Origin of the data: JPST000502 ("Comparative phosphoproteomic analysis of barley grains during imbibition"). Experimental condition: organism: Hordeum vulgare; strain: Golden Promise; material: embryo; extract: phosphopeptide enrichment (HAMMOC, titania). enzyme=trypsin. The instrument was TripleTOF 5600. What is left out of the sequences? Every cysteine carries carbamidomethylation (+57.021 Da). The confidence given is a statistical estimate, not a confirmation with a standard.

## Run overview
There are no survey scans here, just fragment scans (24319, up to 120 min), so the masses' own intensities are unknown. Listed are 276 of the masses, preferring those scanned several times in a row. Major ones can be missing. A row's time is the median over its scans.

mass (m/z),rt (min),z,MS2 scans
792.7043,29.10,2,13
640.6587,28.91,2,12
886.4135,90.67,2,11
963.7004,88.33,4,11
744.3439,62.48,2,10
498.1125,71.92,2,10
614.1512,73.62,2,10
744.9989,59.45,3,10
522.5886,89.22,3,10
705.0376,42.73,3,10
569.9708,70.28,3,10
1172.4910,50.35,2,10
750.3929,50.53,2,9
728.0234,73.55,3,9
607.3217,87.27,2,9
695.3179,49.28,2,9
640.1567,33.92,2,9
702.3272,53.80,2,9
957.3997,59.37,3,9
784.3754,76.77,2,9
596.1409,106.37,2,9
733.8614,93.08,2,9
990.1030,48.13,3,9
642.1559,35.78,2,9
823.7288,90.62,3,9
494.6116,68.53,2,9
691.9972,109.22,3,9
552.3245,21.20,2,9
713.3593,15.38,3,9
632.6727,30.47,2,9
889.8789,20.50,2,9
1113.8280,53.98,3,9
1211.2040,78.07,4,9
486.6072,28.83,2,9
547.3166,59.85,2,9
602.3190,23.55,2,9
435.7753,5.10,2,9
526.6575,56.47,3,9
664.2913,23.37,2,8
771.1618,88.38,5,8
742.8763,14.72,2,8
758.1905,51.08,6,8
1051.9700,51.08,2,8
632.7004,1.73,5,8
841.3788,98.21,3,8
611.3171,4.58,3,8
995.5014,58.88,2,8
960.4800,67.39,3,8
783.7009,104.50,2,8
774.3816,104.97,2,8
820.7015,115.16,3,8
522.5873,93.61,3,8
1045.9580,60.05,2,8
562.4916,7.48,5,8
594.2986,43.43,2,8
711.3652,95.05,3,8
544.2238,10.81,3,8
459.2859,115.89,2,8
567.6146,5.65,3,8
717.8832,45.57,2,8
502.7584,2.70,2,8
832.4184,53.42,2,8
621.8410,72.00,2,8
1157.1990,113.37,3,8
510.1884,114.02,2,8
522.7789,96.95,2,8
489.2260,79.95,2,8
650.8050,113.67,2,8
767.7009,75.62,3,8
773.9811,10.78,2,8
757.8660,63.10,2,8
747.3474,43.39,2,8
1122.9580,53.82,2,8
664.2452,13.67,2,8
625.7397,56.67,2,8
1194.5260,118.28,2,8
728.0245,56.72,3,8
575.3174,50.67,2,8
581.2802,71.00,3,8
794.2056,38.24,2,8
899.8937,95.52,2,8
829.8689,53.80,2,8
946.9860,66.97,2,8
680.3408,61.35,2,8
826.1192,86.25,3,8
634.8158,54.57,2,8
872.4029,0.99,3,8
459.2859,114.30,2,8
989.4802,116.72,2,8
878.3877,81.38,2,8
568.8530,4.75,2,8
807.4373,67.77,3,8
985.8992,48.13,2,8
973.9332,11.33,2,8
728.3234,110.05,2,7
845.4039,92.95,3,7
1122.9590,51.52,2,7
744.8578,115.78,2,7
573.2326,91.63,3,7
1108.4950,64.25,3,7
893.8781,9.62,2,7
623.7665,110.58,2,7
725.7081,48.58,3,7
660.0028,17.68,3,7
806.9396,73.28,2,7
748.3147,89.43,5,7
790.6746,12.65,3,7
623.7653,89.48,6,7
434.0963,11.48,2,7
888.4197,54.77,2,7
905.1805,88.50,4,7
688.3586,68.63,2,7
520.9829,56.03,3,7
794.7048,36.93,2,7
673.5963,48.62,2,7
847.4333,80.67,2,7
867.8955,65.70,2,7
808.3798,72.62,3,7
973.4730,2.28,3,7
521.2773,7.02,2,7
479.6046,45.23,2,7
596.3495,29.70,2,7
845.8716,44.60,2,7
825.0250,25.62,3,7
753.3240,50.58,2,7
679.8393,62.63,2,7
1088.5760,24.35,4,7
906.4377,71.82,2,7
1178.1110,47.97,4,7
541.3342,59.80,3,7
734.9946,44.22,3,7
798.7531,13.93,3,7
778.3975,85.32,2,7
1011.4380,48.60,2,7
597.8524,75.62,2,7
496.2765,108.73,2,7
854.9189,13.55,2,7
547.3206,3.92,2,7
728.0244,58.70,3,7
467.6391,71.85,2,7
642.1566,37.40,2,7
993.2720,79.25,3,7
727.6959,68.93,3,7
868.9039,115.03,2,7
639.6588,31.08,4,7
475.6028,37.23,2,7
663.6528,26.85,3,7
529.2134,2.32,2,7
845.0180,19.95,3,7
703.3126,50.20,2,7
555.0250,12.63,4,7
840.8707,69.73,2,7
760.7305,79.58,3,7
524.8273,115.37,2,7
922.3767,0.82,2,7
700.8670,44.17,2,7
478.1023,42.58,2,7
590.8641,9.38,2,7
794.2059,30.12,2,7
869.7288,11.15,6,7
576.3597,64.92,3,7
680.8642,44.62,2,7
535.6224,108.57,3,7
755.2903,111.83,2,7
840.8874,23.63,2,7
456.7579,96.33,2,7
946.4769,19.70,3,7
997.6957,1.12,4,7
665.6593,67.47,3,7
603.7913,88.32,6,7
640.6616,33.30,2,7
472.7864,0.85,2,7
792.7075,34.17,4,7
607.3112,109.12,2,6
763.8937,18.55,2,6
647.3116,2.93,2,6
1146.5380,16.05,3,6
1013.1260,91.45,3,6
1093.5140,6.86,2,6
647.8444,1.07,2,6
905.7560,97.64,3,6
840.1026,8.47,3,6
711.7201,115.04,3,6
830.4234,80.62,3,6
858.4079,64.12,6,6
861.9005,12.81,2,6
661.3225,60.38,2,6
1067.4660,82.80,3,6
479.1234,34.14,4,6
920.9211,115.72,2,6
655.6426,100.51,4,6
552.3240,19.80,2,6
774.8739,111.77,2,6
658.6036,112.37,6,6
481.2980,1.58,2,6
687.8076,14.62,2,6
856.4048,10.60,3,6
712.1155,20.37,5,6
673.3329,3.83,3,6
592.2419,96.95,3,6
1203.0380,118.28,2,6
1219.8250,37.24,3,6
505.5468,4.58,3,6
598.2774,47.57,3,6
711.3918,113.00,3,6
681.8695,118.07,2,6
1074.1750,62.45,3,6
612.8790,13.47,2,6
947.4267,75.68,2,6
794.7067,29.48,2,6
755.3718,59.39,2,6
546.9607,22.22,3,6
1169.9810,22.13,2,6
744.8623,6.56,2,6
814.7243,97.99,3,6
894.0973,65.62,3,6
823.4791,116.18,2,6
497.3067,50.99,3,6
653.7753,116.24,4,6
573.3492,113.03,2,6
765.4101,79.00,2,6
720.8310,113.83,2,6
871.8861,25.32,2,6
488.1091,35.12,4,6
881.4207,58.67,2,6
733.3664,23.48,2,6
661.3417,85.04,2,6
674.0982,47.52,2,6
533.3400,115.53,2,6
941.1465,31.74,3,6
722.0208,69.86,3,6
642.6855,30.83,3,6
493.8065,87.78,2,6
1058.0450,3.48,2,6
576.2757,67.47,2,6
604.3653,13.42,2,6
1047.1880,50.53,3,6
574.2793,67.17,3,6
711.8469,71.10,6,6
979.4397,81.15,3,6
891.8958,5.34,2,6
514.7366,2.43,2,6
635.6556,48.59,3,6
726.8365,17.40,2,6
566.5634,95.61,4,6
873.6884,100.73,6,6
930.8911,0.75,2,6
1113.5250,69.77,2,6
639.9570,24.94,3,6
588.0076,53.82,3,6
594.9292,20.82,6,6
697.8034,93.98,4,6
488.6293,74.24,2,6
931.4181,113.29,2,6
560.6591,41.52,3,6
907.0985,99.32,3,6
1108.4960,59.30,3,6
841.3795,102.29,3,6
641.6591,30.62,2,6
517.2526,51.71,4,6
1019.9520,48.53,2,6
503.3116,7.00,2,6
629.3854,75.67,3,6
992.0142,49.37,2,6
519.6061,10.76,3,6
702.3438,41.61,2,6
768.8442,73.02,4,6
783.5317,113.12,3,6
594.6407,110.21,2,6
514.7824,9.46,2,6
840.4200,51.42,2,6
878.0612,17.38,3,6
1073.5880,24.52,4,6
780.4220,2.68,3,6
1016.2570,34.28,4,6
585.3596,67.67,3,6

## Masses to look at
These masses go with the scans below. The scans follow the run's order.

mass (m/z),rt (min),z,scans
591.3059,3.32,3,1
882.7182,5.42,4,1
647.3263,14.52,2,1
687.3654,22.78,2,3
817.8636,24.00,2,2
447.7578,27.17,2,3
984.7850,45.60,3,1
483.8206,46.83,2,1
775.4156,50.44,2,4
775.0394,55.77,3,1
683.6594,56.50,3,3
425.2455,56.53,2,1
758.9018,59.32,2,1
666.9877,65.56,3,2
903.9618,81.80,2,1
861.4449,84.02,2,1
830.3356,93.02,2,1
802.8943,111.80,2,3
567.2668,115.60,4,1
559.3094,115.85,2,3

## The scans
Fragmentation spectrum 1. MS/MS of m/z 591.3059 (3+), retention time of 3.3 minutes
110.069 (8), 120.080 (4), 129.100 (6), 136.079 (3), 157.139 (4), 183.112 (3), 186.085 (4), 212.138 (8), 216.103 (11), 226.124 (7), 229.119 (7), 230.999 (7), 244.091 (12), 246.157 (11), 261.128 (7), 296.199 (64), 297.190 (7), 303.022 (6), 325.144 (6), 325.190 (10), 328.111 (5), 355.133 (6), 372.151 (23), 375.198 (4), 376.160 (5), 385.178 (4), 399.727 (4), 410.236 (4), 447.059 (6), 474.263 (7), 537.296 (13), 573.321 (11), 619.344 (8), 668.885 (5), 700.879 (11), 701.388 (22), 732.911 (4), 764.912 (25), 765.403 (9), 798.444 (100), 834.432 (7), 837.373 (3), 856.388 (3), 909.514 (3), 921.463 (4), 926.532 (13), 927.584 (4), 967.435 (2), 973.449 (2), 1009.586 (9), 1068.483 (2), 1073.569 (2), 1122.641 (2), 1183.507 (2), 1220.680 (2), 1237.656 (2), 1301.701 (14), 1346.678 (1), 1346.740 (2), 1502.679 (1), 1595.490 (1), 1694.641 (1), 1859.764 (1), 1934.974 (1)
Plausible peptides:
* NEQVDIM(+15.99)KPGAVVEAR - 99%
Fragment ions: y2 +AR 246.157 | y3 +E 375.198 | y4 +V 474.263 | y7 +GAV 701.388 | y8 +P 798.444 | y8++ 399.727 | y9 +K 926.532 | y10 +M(+15.99) 1073.569 | y10++ 537.296 | y12 +DI 1301.701 | y13++ +V 700.879 | y14++ +Q 764.912 | b2 +NE 244.091 | b3 +Q 372.151 | y9-NH3 909.514 | y13-CH4SO++ 668.885 | y14-CH4SO++ 732.911 | int(DI) 229.119 | int(IM(+15.99)) 261.128

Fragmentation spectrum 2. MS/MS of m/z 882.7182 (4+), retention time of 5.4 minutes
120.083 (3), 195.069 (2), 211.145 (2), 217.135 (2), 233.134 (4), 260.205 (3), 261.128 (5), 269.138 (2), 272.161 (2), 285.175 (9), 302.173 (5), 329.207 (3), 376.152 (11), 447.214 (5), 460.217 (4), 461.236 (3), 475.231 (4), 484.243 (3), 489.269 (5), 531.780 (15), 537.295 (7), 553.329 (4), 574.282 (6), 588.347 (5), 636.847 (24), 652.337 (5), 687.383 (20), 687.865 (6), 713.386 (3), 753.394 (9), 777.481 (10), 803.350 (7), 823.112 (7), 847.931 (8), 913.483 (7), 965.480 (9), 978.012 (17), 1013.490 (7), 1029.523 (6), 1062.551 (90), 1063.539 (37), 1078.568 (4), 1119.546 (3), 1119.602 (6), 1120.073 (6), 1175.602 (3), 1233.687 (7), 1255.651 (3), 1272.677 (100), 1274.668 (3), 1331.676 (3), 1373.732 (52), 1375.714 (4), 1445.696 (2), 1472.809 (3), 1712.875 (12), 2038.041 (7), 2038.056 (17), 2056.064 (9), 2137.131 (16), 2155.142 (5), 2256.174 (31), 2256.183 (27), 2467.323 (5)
Plausible peptides:
* RQPLGPKPGFM(+15.99)VEGTTIETVTPIPYDVVNDLK - 90%
Fragment ions: y4 489.269 | y8 965.480 | y9 +P 1062.551 | y9++ 531.780 | y11 +PI 1272.677 | y11++ 636.847 | y12 +T 1373.732 | y13 +V 1472.809 | b7 777.481 | b16 1712.875 | b17++ +I 913.483 | b18++ +E 978.012 | b18+++ 652.337 | b19 +T 2056.064 | b20 +V 2155.142 | b21 +T 2256.174 | y11-NH3 1255.651 | y19-NH3++ 1029.523 | b16-H2O++ 847.931 | b19-H2O 2038.041 | b20-H2O 2137.131 | b21-H2O++ 1119.602 | b21-NH3++ 1120.073 | int(PL) 211.145 | int(TVT) 302.173 | int(M(+15.99)VE) 376.152 | imm. F 120.083

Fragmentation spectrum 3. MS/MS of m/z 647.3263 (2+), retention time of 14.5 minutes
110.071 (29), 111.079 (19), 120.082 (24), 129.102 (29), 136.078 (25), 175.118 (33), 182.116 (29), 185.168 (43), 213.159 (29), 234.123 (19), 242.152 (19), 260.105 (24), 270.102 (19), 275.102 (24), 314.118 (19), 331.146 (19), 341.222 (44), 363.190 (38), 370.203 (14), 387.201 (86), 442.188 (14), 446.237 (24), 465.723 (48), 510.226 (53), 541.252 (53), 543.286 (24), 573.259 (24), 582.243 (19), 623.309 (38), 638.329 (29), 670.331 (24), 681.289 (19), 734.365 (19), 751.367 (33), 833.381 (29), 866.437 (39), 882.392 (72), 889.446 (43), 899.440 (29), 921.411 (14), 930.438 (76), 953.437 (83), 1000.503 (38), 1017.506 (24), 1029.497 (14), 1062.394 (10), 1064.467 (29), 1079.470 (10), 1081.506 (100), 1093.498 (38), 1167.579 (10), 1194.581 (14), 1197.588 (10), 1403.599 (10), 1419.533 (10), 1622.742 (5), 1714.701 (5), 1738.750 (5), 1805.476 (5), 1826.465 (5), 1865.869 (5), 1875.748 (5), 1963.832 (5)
Plausible peptides:
* VLQAMQLM(+15.99)TDK - 90%
Fragment ions: y3 +TDK 363.190 | y4 +M(+15.99) 510.226 | y5 +L 623.309 | y6 +Q 751.367 | y7 +M 882.392 | y8 +A 953.437 | y9 +Q 1081.506 | y9++ 541.252 | y10 +L 1194.581 | b2 +VL 213.159 | b3 +Q 341.222 | b5 +AM 543.286 | y1-H2O 129.102 | y8-CH4SO 889.446 | y9-CH4SO 1017.506 | y9-NH3 1064.467 | a2 185.168 | precursor-H2O++ 638.329 | int(QAM) 331.146

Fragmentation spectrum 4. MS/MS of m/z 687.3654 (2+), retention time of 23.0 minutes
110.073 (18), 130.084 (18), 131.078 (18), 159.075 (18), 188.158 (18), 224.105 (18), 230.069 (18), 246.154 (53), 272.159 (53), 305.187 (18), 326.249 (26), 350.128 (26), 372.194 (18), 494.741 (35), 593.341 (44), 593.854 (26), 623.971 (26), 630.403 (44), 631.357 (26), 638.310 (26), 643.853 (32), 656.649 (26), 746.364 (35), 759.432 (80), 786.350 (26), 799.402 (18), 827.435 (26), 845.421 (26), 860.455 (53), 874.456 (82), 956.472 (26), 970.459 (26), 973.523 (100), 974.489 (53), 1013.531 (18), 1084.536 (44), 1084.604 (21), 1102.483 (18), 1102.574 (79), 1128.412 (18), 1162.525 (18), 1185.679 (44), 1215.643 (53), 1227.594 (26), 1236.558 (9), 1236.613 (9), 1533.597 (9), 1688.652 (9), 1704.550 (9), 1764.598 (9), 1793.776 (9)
Plausible peptides:
* SALEVDEIRVDK - 99%
Fragment ions: y5 630.403 | y6 +E 759.432 | y7 +D 874.456 | y8 +V 973.523 | y9 +E 1102.574 | y10 +L 1215.643 | y11++ +A 643.853 | b2 +SA 159.075 | b3 +L 272.159 | b9 1013.531 | b11 +VD 1227.594 | y1-NH3 130.084

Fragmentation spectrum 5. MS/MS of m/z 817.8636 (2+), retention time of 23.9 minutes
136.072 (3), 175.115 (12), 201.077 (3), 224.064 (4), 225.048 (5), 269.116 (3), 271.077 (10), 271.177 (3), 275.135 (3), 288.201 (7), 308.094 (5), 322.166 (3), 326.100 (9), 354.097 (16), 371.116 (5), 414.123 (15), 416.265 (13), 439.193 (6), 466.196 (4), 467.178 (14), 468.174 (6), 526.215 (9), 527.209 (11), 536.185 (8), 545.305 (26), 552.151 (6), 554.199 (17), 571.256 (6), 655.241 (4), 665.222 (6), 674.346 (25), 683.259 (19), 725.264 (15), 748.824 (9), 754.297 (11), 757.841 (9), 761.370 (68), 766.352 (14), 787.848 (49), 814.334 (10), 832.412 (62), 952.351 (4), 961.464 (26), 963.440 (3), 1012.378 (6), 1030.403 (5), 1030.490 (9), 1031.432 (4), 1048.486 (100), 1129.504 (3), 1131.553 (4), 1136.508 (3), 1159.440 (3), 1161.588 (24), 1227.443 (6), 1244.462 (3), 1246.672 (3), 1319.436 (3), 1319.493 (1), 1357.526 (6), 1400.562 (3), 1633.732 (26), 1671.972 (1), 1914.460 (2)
Plausible peptides:
* S(+79.97)VS(+79.97)IVRASEEQLR picked at isotope +1 - 85%
Fragment ions: y2 +LR 288.201 | y3 +Q 416.265 | y4 +E 545.305 | y5 +E 674.346 | y6 +S 761.370 | y7 +A 832.412 | y2-NH3 271.177 | precursor 1633.732

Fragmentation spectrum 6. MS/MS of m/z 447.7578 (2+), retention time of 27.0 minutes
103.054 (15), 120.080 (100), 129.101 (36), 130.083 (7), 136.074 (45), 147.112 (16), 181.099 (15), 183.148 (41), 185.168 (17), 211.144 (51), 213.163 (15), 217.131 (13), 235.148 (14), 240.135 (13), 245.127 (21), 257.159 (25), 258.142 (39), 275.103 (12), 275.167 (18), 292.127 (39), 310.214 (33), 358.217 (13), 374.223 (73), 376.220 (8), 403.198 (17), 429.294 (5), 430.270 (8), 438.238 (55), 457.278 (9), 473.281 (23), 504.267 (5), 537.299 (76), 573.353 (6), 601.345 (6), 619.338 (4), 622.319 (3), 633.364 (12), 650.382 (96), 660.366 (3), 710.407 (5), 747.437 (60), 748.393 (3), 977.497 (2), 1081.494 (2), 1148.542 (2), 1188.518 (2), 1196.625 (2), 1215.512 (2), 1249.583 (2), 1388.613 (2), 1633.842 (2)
Plausible peptides:
* FPLVYQK - 99%
Fragment ions: y1 +K 147.112 | y2 +Q 275.167 | y3 +Y 438.238 | y4 +V 537.299 | y5 +L 650.382 | y6 +P 747.437 | y6++ 374.223 | b2 +FP 245.127 | b3 +L 358.217 | b4 +V 457.278 | b6 +YQ 748.393 | y1-H2O 129.101 | y1-NH3 130.083 | y2-H2O 257.159 | y2-NH3 258.142 | y5-NH3 633.364 | a2 217.131 | int(PL-CO) 183.148 | int(PL) 211.144 | int(YQ) 292.127 | int(LVY) 376.220 | imm. F 120.080 | imm. Y 136.074

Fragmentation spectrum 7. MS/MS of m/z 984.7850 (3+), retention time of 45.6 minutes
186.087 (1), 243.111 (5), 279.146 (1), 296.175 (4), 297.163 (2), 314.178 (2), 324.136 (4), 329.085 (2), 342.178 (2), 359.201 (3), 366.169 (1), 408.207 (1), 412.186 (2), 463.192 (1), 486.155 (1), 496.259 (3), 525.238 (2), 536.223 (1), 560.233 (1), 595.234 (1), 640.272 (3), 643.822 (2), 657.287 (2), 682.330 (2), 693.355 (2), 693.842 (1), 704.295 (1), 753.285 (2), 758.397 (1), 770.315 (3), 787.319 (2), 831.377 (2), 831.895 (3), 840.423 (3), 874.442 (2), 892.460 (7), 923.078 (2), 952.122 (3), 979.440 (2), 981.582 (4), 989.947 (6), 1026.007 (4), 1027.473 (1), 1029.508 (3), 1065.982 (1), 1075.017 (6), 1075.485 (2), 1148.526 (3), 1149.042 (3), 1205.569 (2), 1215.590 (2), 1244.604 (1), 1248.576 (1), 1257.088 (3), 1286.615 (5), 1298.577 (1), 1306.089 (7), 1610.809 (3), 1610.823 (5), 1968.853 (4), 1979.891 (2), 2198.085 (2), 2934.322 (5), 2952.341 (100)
Plausible peptides:
* ANGVSNNFGLSNS(+79.97)PGAVAGEHPLGEHPSR - 95%
Fragment ions: y3 +PSR 359.201 | y4 +H 496.259 | y6 +GE 682.330 | y8 +PL 892.460 | y9 +H 1029.508 | y11 +GE 1215.590 | y12 +A 1286.615 | y12++ 643.822 | y13++ +V 693.355 | y16 +PGA 1610.809 | y19++ +SNS(+79.97) 989.947 | y22++ +FGL 1148.526 | y23++ +N 1205.569 | y25++ +SN 1306.089 | b2 +AN 186.087 | b3 +G 243.111 | b4 +V 342.178 | b7 +SNN 657.287 | y8-H2O 874.442 | y17-H3PO4++ 840.423 | y21-H3PO4++ 1026.007 | y21-H2O++ 1065.982 | y22-H3PO4 2198.085 | y25-H3PO4++ 1257.088 | b5-NH3 412.186 | b6-H2O 525.238 | b7-NH3 640.272 | b26-H3PO4++ 1248.576 | precursor-H3PO4+++ 952.122 | precursor 2952.341 | int(SNNF) 463.192

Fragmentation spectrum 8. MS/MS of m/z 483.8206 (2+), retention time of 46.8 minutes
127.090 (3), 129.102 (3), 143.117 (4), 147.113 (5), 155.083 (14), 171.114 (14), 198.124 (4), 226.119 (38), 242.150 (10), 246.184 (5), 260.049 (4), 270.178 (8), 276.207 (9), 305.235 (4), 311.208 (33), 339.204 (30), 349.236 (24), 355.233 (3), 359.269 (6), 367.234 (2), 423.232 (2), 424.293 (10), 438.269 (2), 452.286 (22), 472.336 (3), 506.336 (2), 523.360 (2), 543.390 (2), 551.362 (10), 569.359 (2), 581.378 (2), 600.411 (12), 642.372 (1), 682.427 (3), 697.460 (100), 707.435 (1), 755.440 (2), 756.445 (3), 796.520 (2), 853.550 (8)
Plausible peptides:
* LGVPGAIIVK - 99%
Fragment ions: y1 +K 147.113 | y2 +V 246.184 | y3 +I 359.269 | y5 +AI 543.390 | y6 +G 600.411 | y7 +P 697.460 | y7++ 349.236 | y8 +V 796.520 | y9 +G 853.550 | b2 +LG 171.114 | b3 +V 270.178 | b4 +P 367.234 | y1-H2O 129.102 | a2 143.117 | int(PG) 155.083 | int(PGA) 226.119 | int(GAI) 242.150 | int(PGAI) 339.204 | int(GAII) 355.233 | int(PGAII) 452.286

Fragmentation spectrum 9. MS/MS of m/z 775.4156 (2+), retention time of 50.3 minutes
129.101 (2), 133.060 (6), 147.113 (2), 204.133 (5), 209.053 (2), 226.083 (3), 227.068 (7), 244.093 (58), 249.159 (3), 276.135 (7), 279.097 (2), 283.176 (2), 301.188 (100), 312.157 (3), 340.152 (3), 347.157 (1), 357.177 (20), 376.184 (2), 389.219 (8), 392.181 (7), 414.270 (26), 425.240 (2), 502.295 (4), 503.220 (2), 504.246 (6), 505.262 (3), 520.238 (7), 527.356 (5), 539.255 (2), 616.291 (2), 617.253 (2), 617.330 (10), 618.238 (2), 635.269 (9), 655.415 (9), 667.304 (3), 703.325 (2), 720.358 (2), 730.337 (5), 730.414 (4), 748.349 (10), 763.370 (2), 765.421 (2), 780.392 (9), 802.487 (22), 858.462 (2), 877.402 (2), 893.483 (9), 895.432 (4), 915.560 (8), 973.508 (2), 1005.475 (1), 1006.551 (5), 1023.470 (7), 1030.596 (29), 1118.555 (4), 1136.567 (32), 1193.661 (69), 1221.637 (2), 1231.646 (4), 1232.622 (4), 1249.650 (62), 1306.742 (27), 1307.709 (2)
Plausible peptides:
* DQIYDIFQLLPGK - 99%
Fragment ions: y1 +K 147.113 | y2 +G 204.133 | y3 +P 301.188 | y4 +L 414.270 | y5 +L 527.356 | y6 +Q 655.415 | y7 +F 802.487 | y8 +I 915.560 | y9 +D 1030.596 | y10 +Y 1193.661 | y11 +I 1306.742 | b2 +DQ 244.093 | b3 +I 357.177 | b4 +Y 520.238 | b5 +D 635.269 | b6 +I 748.349 | b7 +F 895.432 | b8 +Q 1023.470 | b9 +L 1136.567 | b10 +L 1249.650 | y1-H2O 129.101 | y3-H2O 283.176 | b2-H2O 226.083 | b2-NH3 227.068 | b3-NH3 340.152 | b4-NH3 503.220 | b5-H2O 617.253 | b5-NH3 618.238 | b6-H2O 730.337 | b7-H2O 877.402 | b8-H2O 1005.475 | b9-H2O 1118.555 | b10-H2O 1231.646 | b10-NH3 1232.622 | a6 720.358 | int(FQ) 276.135 | int(YD) 279.097 | int(DIF) 376.184 | int(IFQ) 389.219 | int(IYD) 392.181 | int(DIFQ) 504.246

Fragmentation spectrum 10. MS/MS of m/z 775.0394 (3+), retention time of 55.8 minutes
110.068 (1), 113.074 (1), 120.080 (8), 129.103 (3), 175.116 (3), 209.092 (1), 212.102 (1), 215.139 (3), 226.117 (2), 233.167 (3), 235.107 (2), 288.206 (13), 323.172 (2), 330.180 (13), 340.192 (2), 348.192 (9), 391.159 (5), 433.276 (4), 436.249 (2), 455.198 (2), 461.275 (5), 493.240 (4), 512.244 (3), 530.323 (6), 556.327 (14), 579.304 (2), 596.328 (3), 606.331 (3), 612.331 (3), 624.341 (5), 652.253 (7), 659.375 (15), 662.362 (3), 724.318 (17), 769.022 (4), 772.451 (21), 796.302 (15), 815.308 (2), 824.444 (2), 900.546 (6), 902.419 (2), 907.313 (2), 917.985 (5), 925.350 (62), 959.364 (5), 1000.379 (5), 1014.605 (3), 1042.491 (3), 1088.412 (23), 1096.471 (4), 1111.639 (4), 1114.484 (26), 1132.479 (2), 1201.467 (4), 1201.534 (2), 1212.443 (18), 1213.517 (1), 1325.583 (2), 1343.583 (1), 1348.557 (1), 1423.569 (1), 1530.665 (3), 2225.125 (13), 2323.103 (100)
Plausible peptides:
* GSYT(+79.97)PREEPDPNKLEIELR - 70%
* GS(+79.97)YTPREEPDPNKLEIELR - 25%
Fragment ions under the best match: y1 +R 175.116 | y2 +L 288.206 | y4 +IE 530.323 | y5 +E 659.375 | y6 +L 772.451 | y7 +K 900.546 | y8 +N 1014.605 | y9 +P 1111.639 | y9++ 556.327 | y11++ +PD 662.362 | y15++ 917.985 | b8 1000.379 | b10 +PD 1212.443 | b12 +PN 1423.569 | b4-H3PO4 391.159 | b10-H3PO4 1114.484 | b12-H3PO4 1325.583 | precursor-H2O+++ 769.022 | precursor 2323.103 | int(PREE) 512.244 | int(PREEPD) 724.318

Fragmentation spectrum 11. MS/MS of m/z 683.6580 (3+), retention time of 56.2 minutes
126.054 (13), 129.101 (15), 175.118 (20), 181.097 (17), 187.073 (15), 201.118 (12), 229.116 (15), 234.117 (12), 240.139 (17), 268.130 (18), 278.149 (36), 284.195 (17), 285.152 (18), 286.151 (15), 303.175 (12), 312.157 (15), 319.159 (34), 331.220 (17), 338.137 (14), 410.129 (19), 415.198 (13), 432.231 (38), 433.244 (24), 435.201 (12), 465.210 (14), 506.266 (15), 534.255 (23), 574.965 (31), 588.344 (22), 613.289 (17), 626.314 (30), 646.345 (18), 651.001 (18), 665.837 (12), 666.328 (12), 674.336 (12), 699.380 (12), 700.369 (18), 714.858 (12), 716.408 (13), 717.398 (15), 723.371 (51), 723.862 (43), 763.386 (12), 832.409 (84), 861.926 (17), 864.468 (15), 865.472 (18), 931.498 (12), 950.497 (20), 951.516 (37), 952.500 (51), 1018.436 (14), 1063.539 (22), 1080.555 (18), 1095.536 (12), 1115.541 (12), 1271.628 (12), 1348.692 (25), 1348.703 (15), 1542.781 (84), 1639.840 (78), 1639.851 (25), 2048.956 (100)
Plausible peptides:
* VET(+79.97)PPPPPYGFNNLDRR - 99%
Fragment ions: y1 +R 175.118 | y2 +R 331.220 | y10++ 626.314 | y11 +P 1348.692 | y12++ +P 723.371 | y13 +P 1542.781 | y14 +P 1639.840 | b2 +VE 229.116 | b3 +T(+79.97) 410.129 | y11-H2O++ 665.837 | y11-NH3++ 666.328 | y12-NH3++ 714.858 | y13-NH3++ 763.386 | y15-H3PO4++ 861.926 | b3-H3PO4 312.157 | b5-H3PO4 506.266 | b7-H3PO4 700.369 | precursor-H3PO4+++ 651.001 | precursor 2048.956 | int(PPYG) 415.198 | int(PYGF) 465.210

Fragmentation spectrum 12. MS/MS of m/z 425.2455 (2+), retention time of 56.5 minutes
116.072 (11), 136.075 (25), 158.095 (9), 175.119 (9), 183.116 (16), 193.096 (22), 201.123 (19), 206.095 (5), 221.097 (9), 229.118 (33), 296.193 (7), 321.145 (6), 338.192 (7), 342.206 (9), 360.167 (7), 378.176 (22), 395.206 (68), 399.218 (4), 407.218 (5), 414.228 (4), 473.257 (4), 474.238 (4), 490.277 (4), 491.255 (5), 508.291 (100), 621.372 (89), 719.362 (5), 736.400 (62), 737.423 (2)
Plausible peptides:
* LDILGYR - 99%
Fragment ions: y1 +R 175.119 | y3 +GY 395.206 | y4 +L 508.291 | y5 +I 621.372 | y6 +D 736.400 | b2 +LD 229.118 | b3 +I 342.206 | y1-NH3 158.095 | y3-NH3 378.176 | y4-H2O 490.277 | y4-NH3 491.255 | y6-NH3 719.362 | a2 201.123 | imm. Y 136.075

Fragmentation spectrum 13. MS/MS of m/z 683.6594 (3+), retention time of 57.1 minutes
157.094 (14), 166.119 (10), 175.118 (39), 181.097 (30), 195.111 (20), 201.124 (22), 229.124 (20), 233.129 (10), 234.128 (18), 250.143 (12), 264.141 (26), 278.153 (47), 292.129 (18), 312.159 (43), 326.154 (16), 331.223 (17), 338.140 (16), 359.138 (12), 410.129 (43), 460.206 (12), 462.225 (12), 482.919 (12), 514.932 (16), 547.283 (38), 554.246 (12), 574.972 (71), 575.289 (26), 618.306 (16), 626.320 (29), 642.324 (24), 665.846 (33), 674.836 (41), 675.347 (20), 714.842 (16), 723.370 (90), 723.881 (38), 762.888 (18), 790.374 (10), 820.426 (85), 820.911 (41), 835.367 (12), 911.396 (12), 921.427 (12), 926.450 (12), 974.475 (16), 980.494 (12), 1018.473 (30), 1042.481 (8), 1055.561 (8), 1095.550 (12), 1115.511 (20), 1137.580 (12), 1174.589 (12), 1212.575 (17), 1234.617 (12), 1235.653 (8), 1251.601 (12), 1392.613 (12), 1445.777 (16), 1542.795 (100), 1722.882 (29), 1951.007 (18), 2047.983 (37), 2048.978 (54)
The same precursor as scan 11. Recurring here: that scan's b3, y1, y2, y10++, y12++ and y13.
Plausible peptides:
* VET(+79.97)PPPPPYGFNNLDRR - 99%
Fragment ions: y1 +R 175.118 | y2 +R 331.223 | y10 1251.601 | y10++ 626.320 | y11++ +P 674.836 | y12++ +P 723.370 | y13 +P 1542.795 | y14++ +P 820.426 | y14+++ 547.283 | b3 +VET(+79.97) 410.129 | y8-NH3 974.475 | y10-NH3 1234.617 | y11-H2O++ 665.846 | y12-NH3++ 714.842 | y13-H2O++ 762.888 | y15-H3PO4 1722.882 | y16-H3PO4++ 926.450 | b3-H3PO4 312.159 | a2 201.124 | precursor 2048.978 | int(PP) 195.111

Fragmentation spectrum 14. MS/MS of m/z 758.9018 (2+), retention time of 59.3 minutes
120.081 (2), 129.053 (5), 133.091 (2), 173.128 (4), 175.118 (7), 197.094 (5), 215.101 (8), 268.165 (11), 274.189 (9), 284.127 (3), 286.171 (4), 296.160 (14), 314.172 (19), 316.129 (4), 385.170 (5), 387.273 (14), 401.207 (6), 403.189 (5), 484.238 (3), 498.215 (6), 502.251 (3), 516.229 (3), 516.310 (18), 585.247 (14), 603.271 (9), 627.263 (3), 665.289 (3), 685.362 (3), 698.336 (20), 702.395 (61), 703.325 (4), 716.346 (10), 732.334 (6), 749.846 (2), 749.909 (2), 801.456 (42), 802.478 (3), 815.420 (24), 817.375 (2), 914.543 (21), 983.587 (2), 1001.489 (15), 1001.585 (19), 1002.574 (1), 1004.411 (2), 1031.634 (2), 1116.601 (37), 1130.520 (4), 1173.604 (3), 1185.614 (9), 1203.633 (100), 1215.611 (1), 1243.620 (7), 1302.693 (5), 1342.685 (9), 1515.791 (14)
Plausible peptides:
* (+42.01)-ATVSDSLVWELVR - 99%
Fragment ions: y1 +R 175.118 | y2 +V 274.189 | y3 +L 387.273 | y4 +E 516.310 | y5 +W 702.395 | y6 +V 801.456 | y7 +L 914.543 | y8 +S 1001.585 | y9 +D 1116.601 | y10 +S 1203.633 | y11 +V 1302.693 | b2 +(+42.01)-AT 215.101 | b3 +V 314.172 | b4 +S 401.207 | b5 +D 516.229 | b6 +S 603.271 | b7 +L 716.346 | b8 +V 815.420 | b9 +W 1001.489 | b10 +E 1130.520 | b11 +L 1243.620 | b12 +V 1342.685 | y5-NH3 685.362 | y10-H2O 1185.614 | b2-H2O 197.094 | b3-H2O 296.160 | b5-H2O 498.215 | b6-H2O 585.247 | b7-H2O 698.336 | a3 286.171 | precursor-H2O++ 749.909 | int(WE) 316.129

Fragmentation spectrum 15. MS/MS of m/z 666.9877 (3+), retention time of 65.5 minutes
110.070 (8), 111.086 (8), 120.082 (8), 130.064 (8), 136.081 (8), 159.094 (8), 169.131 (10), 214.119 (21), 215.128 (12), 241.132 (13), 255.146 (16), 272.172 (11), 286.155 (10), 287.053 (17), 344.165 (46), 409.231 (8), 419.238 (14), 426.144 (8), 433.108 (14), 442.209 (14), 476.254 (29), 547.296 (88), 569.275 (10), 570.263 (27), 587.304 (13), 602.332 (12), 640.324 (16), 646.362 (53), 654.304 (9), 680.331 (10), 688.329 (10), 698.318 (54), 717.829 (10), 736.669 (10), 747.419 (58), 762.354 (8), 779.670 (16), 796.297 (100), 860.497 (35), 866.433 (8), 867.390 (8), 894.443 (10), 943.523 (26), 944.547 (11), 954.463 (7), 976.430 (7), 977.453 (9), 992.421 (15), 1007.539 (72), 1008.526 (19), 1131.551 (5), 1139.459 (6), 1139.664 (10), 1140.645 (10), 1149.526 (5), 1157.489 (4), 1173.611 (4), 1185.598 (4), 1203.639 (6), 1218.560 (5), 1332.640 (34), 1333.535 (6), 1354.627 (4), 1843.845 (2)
Plausible peptides:
* RES(+79.97)SQQPVM(+15.99)LTVAGFPR - 50%
* RESS(+79.97)QQPVM(+15.99)LTVAGFPR - 50%
Fragment ions under the best match: y2 +PR 272.172 | y3 +F 419.238 | y4 +G 476.254 | y5 +A 547.296 | y6 +V 646.362 | y7 +T 747.419 | y8 +L 860.497 | y9 +M(+15.99) 1007.539 | y11 +PV 1203.639 | y11++ 602.332 | b2 +RE 286.155 | b6 796.297 | b8 +PV 992.421 | b9 +M(+15.99) 1139.459 | b13++ 762.354 | y2-NH3 255.146 | y11-CH4SO 1139.664 | b4-H3PO4 442.209 | b5-H3PO4 570.263 | b6-H3PO4 698.318 | b8-H3PO4 894.443 | b12-H2O++ 717.829 | int(PVM(+15.99)) 344.165 | imm. F 120.082

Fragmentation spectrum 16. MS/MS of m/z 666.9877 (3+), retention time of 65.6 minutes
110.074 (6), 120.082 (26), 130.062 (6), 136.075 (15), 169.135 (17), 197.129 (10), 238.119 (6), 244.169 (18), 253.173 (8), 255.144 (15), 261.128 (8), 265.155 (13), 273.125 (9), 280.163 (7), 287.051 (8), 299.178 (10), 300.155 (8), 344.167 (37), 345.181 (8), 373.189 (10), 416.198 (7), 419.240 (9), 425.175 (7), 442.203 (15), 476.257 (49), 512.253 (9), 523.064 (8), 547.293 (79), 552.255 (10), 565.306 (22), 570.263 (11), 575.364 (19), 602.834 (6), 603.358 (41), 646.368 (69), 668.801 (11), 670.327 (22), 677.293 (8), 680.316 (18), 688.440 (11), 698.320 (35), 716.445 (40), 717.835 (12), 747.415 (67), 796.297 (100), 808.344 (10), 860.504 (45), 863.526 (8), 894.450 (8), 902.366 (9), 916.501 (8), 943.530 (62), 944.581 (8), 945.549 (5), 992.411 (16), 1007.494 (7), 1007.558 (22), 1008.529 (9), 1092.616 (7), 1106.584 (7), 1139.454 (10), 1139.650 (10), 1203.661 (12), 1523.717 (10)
Plausible peptides:
* RESS(+79.97)QQPVM(+15.99)LTVAGFPR - 80%
* RES(+79.97)SQQPVM(+15.99)LTVAGFPR - 15%
Fragment ions under the best match: y3 +FPR 419.240 | y4 +G 476.257 | y5 +A 547.293 | y6 +V 646.368 | y7 +T 747.415 | y8 +L 860.504 | y10 +VM(+15.99) 1106.584 | y11 +P 1203.661 | b3 +RES 373.189 | b6 +S(+79.97)QQ 796.297 | b8 +PV 992.411 | b9 +M(+15.99) 1139.454 | b11++ +LT 677.293 | b13 +VA 1523.717 | y2-NH3 255.144 | y9-CH4SO 943.530 | y11-CH4SO 1139.650 | b4-H3PO4 442.203 | b5-H3PO4 570.263 | b6-H3PO4 698.320 | b8-H3PO4 894.450 | b12-H2O++ 717.835 | int(PV-CO) 169.135 | int(PV) 197.129 | int(M(+15.99)L) 261.128 | imm. F 120.082

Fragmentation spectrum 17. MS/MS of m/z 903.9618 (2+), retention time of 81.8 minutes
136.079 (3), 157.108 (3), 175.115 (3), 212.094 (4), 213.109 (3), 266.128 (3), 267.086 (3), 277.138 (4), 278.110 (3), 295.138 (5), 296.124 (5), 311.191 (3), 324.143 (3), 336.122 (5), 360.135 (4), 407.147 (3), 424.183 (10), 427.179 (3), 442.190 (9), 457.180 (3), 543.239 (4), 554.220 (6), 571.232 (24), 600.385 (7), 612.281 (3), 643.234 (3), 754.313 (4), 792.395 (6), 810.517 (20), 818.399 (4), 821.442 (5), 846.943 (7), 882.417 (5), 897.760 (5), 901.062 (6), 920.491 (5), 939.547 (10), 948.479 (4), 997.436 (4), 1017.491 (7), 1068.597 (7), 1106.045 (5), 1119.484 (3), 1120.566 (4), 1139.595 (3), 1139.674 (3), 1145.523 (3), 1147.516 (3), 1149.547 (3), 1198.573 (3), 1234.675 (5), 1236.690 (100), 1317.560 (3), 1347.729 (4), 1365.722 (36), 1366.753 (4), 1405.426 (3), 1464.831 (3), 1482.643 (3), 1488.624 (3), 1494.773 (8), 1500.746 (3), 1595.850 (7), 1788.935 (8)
Plausible peptides:
* NPTEEPAEEPLGAALLR - 99%
Fragment ions: y6 600.385 | y8 +PL 810.517 | y9 +E 939.547 | y10 +E 1068.597 | y12 +PA 1236.690 | y13 +E 1365.722 | y14 +E 1494.773 | y16++ +PT 846.943 | b4 442.190 | b5 +E 571.232 | y1-H2O 157.108 | y13-H2O 1347.729 | b3-H2O 295.138 | b3-NH3 296.124 | b4-H2O 424.183 | a5 543.239 | int(EEPA) 427.179

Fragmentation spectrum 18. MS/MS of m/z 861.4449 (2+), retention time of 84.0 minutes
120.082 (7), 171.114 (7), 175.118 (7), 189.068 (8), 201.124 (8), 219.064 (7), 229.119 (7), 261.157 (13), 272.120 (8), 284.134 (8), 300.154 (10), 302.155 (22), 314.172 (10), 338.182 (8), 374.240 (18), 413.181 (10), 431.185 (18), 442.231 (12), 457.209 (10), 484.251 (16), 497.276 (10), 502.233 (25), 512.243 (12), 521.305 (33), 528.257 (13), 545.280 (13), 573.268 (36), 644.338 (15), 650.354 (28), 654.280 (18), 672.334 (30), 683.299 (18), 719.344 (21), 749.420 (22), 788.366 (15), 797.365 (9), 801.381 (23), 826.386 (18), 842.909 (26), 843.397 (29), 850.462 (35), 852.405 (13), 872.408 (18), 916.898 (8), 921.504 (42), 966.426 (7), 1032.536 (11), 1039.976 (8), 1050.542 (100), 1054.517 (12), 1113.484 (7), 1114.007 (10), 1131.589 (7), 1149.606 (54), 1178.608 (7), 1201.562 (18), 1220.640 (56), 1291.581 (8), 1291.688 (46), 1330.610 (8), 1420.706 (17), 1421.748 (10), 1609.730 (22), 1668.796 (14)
Plausible peptides:
* MGLEAAVEATVEFLNK - 99%
Fragment ions: y2 +NK 261.157 | y3 +L 374.240 | y4 +F 521.305 | y5 +E 650.354 | y6 +V 749.420 | y7 +T 850.462 | y8 +A 921.504 | y9 +E 1050.542 | y10 +V 1149.606 | y11 +A 1220.640 | y12 +A 1291.688 | y13 +E 1420.706 | b2 +MG 189.068 | b3 +L 302.155 | b5 +EA 502.233 | b6 +A 573.268 | b7 +V 672.334 | b8 +E 801.381 | b9 +A 872.408 | b12 +TVE 1201.562 | y9-H2O 1032.536 | y10-H2O 1131.589 | b4-H2O 413.181 | b11-H2O 1054.517 | b13-H2O 1330.610 | a7 644.338 | int(TV) 201.124 | int(VE) 229.119 | int(GLE) 300.154 | int(LEA) 314.172 | imm. F 120.082

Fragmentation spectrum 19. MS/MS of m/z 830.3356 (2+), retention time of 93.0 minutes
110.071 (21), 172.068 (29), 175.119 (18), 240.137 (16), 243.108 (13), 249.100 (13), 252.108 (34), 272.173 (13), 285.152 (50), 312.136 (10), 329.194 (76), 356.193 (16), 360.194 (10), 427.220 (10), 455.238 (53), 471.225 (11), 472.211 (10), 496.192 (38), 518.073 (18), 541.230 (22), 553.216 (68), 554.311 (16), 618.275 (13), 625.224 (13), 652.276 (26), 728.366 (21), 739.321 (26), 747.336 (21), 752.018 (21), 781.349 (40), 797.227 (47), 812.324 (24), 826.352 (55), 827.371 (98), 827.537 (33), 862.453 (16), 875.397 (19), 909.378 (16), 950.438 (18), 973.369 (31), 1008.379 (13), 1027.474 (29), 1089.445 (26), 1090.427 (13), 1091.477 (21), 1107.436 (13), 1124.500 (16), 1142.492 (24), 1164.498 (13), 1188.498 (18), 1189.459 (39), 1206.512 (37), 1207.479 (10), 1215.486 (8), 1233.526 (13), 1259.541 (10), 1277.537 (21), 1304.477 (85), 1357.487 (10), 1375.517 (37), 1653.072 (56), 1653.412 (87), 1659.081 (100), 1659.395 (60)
Plausible peptides:
* GNLADSEM(+15.99)SSVGS(+79.97)PGR - 99%
Fragment ions: y1 +R 175.119 | y3 +PG 329.194 | y4 +S(+79.97) 496.192 | y5 +G 553.216 | y6 +V 652.276 | y7 +S 739.321 | y8 +S 826.352 | y9 +M(+15.99) 973.369 | y11 +SE 1189.459 | y12 +D 1304.477 | y13 +A 1375.517 | b3 +GNL 285.152 | b4 +A 356.193 | b5 +D 471.225 | b10 1008.379 | b12 +VG 1164.498 | y5-H3PO4 455.238 | y6-H3PO4 554.311 | y8-H3PO4 728.366 | y9-H3PO4 875.397 | y9-CH4SO 909.378 | y11-H3PO4 1091.477 | y12-H3PO4 1206.512 | y13-H3PO4 1277.537 | y13-H2O 1357.487 | b6-NH3 541.230 | b11-H2O 1089.445 | b11-NH3 1090.427 | b13-H3PO4 1233.526 | precursor-H3PO4++ 781.349

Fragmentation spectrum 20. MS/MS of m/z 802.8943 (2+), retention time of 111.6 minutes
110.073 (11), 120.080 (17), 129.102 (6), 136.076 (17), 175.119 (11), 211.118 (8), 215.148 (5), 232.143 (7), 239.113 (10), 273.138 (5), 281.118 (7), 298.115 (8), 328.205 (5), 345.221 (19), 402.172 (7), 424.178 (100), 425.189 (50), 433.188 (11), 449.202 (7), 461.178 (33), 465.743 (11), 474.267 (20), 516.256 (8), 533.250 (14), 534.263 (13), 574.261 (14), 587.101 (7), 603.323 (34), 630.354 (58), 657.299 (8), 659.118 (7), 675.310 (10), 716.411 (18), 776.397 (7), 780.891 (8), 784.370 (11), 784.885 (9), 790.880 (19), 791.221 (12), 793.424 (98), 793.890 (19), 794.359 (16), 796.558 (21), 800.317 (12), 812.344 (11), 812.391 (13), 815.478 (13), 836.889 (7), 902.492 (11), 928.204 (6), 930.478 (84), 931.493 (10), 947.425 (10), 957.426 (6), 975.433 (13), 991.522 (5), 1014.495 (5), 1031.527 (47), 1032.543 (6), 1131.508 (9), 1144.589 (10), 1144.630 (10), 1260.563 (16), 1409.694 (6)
Plausible peptides:
* (-17.03)-QWYLTHYGVEIGR - 99%
Fragment ions: y1 +R 175.119 | y2 +G 232.143 | y3 +I 345.221 | y4 +E 474.267 | y6 +GV 630.354 | y7 +Y 793.424 | y8 +H 930.478 | y8++ 465.743 | y9 +T 1031.527 | y10 +L 1144.630 | b2 +(-17.03)-QW 298.115 | b3 +Y 461.178 | b4 +L 574.261 | b5 +T 675.310 | b7 +HY 975.433 | b9 +GV 1131.508 | b10 +E 1260.563 | y7-NH3 776.397 | y9-NH3 1014.495 | b5-H2O 657.299 | b6-H2O 794.359 | b7-H2O 957.426 | a3 433.188 | precursor-H2O++ 793.890 | int(TH-CO) 211.118 | int(TH) 239.113 | int(YGVE) 449.202 | imm. H 110.073 | imm. Y 136.076

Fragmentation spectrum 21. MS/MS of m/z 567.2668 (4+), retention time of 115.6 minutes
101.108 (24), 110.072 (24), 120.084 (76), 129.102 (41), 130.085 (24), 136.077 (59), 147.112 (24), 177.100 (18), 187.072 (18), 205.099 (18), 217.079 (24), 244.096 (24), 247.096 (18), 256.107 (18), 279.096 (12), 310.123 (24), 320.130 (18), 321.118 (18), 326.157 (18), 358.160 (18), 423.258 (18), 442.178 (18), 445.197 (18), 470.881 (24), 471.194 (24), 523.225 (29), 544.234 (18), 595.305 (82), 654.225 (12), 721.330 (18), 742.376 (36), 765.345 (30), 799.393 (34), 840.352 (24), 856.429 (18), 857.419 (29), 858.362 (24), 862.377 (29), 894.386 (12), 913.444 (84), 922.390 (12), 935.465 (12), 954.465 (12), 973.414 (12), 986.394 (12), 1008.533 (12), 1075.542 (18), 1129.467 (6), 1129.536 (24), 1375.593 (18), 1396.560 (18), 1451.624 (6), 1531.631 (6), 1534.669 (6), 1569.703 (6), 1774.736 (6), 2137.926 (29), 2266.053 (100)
Plausible peptides:
* KPSGGSHGGKDESEGGGFGDYLK - 90%
Fragment ions: y1 +K 147.112 | y3 +YL 423.258 | y5 +GD 595.305 | y6 +F 742.376 | y7 +G 799.393 | y8 +G 856.429 | y9 +G 913.444 | y22 2137.926 | b15+++ 470.881 | b20++ 922.390 | y1-H2O 129.102 | y1-NH3 130.085 | a1 101.108 | int(PSGGSH) 523.225 | imm. H 110.072 | imm. Y 136.077

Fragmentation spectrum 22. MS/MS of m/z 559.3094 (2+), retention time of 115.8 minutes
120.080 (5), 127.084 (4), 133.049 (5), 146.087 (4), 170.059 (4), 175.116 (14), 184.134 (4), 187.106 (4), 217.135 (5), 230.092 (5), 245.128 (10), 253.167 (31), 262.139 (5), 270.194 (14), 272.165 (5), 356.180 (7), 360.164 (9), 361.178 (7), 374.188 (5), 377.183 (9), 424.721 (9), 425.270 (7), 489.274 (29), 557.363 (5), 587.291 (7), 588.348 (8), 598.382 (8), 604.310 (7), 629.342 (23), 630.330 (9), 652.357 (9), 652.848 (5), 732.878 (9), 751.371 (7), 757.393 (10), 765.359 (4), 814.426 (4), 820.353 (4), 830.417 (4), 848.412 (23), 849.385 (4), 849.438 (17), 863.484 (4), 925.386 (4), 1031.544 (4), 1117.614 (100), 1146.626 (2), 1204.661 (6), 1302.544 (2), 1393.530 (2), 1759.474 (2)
Plausible peptides:
* LRPFDQVSR - 99%
Fragment ions: y1 +R 175.116 | y4 +QVS 489.274 | y5 +D 604.310 | y6 +F 751.371 | y7 +P 848.412 | y7++ 424.721 | b2 +LR 270.194 | b5 +PFD 629.342 | b6 +Q 757.393 | y2-NH3 245.128 | y7-H2O 830.417 | b2-NH3 253.167 | precursor 1117.614 | imm. F 120.080

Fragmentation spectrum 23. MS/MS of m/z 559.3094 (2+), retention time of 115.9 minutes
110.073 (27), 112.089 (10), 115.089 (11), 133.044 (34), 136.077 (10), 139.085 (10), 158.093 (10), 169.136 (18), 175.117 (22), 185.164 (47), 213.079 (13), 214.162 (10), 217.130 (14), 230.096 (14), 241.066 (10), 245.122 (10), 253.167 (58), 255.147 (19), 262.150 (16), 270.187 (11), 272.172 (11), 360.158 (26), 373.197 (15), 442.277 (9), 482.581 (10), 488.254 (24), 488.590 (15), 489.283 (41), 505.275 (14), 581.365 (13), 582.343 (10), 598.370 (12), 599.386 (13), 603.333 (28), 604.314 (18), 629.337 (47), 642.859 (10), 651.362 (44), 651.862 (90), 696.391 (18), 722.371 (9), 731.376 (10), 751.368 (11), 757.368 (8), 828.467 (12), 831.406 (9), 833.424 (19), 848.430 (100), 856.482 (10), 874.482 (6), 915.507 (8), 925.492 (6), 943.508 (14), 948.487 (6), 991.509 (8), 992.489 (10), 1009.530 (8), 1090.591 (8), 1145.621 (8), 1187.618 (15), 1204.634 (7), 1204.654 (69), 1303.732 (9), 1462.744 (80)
The same precursor as scan 22 and at about the same time. Shared peaks include that scan's b5, y1, y4, y5, y6 and y7.
Plausible peptides:
* LRPFDQVSR - 99%
Fragment ions: y1 +R 175.117 | y2 +S 262.150 | y4 +QV 489.283 | y5 +D 604.314 | y6 +F 751.368 | y7 +P 848.430 | b5 629.337 | b7 +QV 856.482 | b8 +S 943.508 | y1-NH3 158.093 | y2-NH3 245.122 | y7-NH3 831.406 | b2-NH3 253.167 | b8-H2O 925.492 | a8 915.507 | int(PFD) 360.158 | imm. R-NH3 112.089

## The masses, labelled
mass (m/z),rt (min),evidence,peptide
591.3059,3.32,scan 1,NEQVDIM(+15.99)KPGAVVEAR
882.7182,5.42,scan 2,RQPLGPKPGFM(+15.99)VEGTTIETVTPIPYDVVNDLK
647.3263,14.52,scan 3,VLQAMQLM(+15.99)TDK
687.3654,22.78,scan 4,SALEVDEIRVDK
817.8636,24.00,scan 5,S(+79.97)VS(+79.97)IVRASEEQLR picked at isotope +1
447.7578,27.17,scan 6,FPLVYQK
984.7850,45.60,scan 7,ANGVSNNFGLSNS(+79.97)PGAVAGEHPLGEHPSR
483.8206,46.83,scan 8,LGVPGAIIVK
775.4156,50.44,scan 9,DQIYDIFQLLPGK
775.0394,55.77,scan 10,GSYT(+79.97)PREEPDPNKLEIELR (site uncertain)
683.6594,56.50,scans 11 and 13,VET(+79.97)PPPPPYGFNNLDRR
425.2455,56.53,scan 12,LDILGYR
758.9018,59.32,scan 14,(+42.01)-ATVSDSLVWELVR
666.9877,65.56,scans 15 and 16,RESS(+79.97)QQPVM(+15.99)LTVAGFPR (site uncertain)
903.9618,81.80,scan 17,NPTEEPAEEPLGAALLR
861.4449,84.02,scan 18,MGLEAAVEATVEFLNK
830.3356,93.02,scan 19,GNLADSEM(+15.99)SSVGS(+79.97)PGR
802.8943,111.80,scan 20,(-17.03)-QWYLTHYGVEIGR
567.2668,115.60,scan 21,KPSGGSHGGKDESEGGGFGDYLK
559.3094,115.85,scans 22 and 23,LRPFDQVSR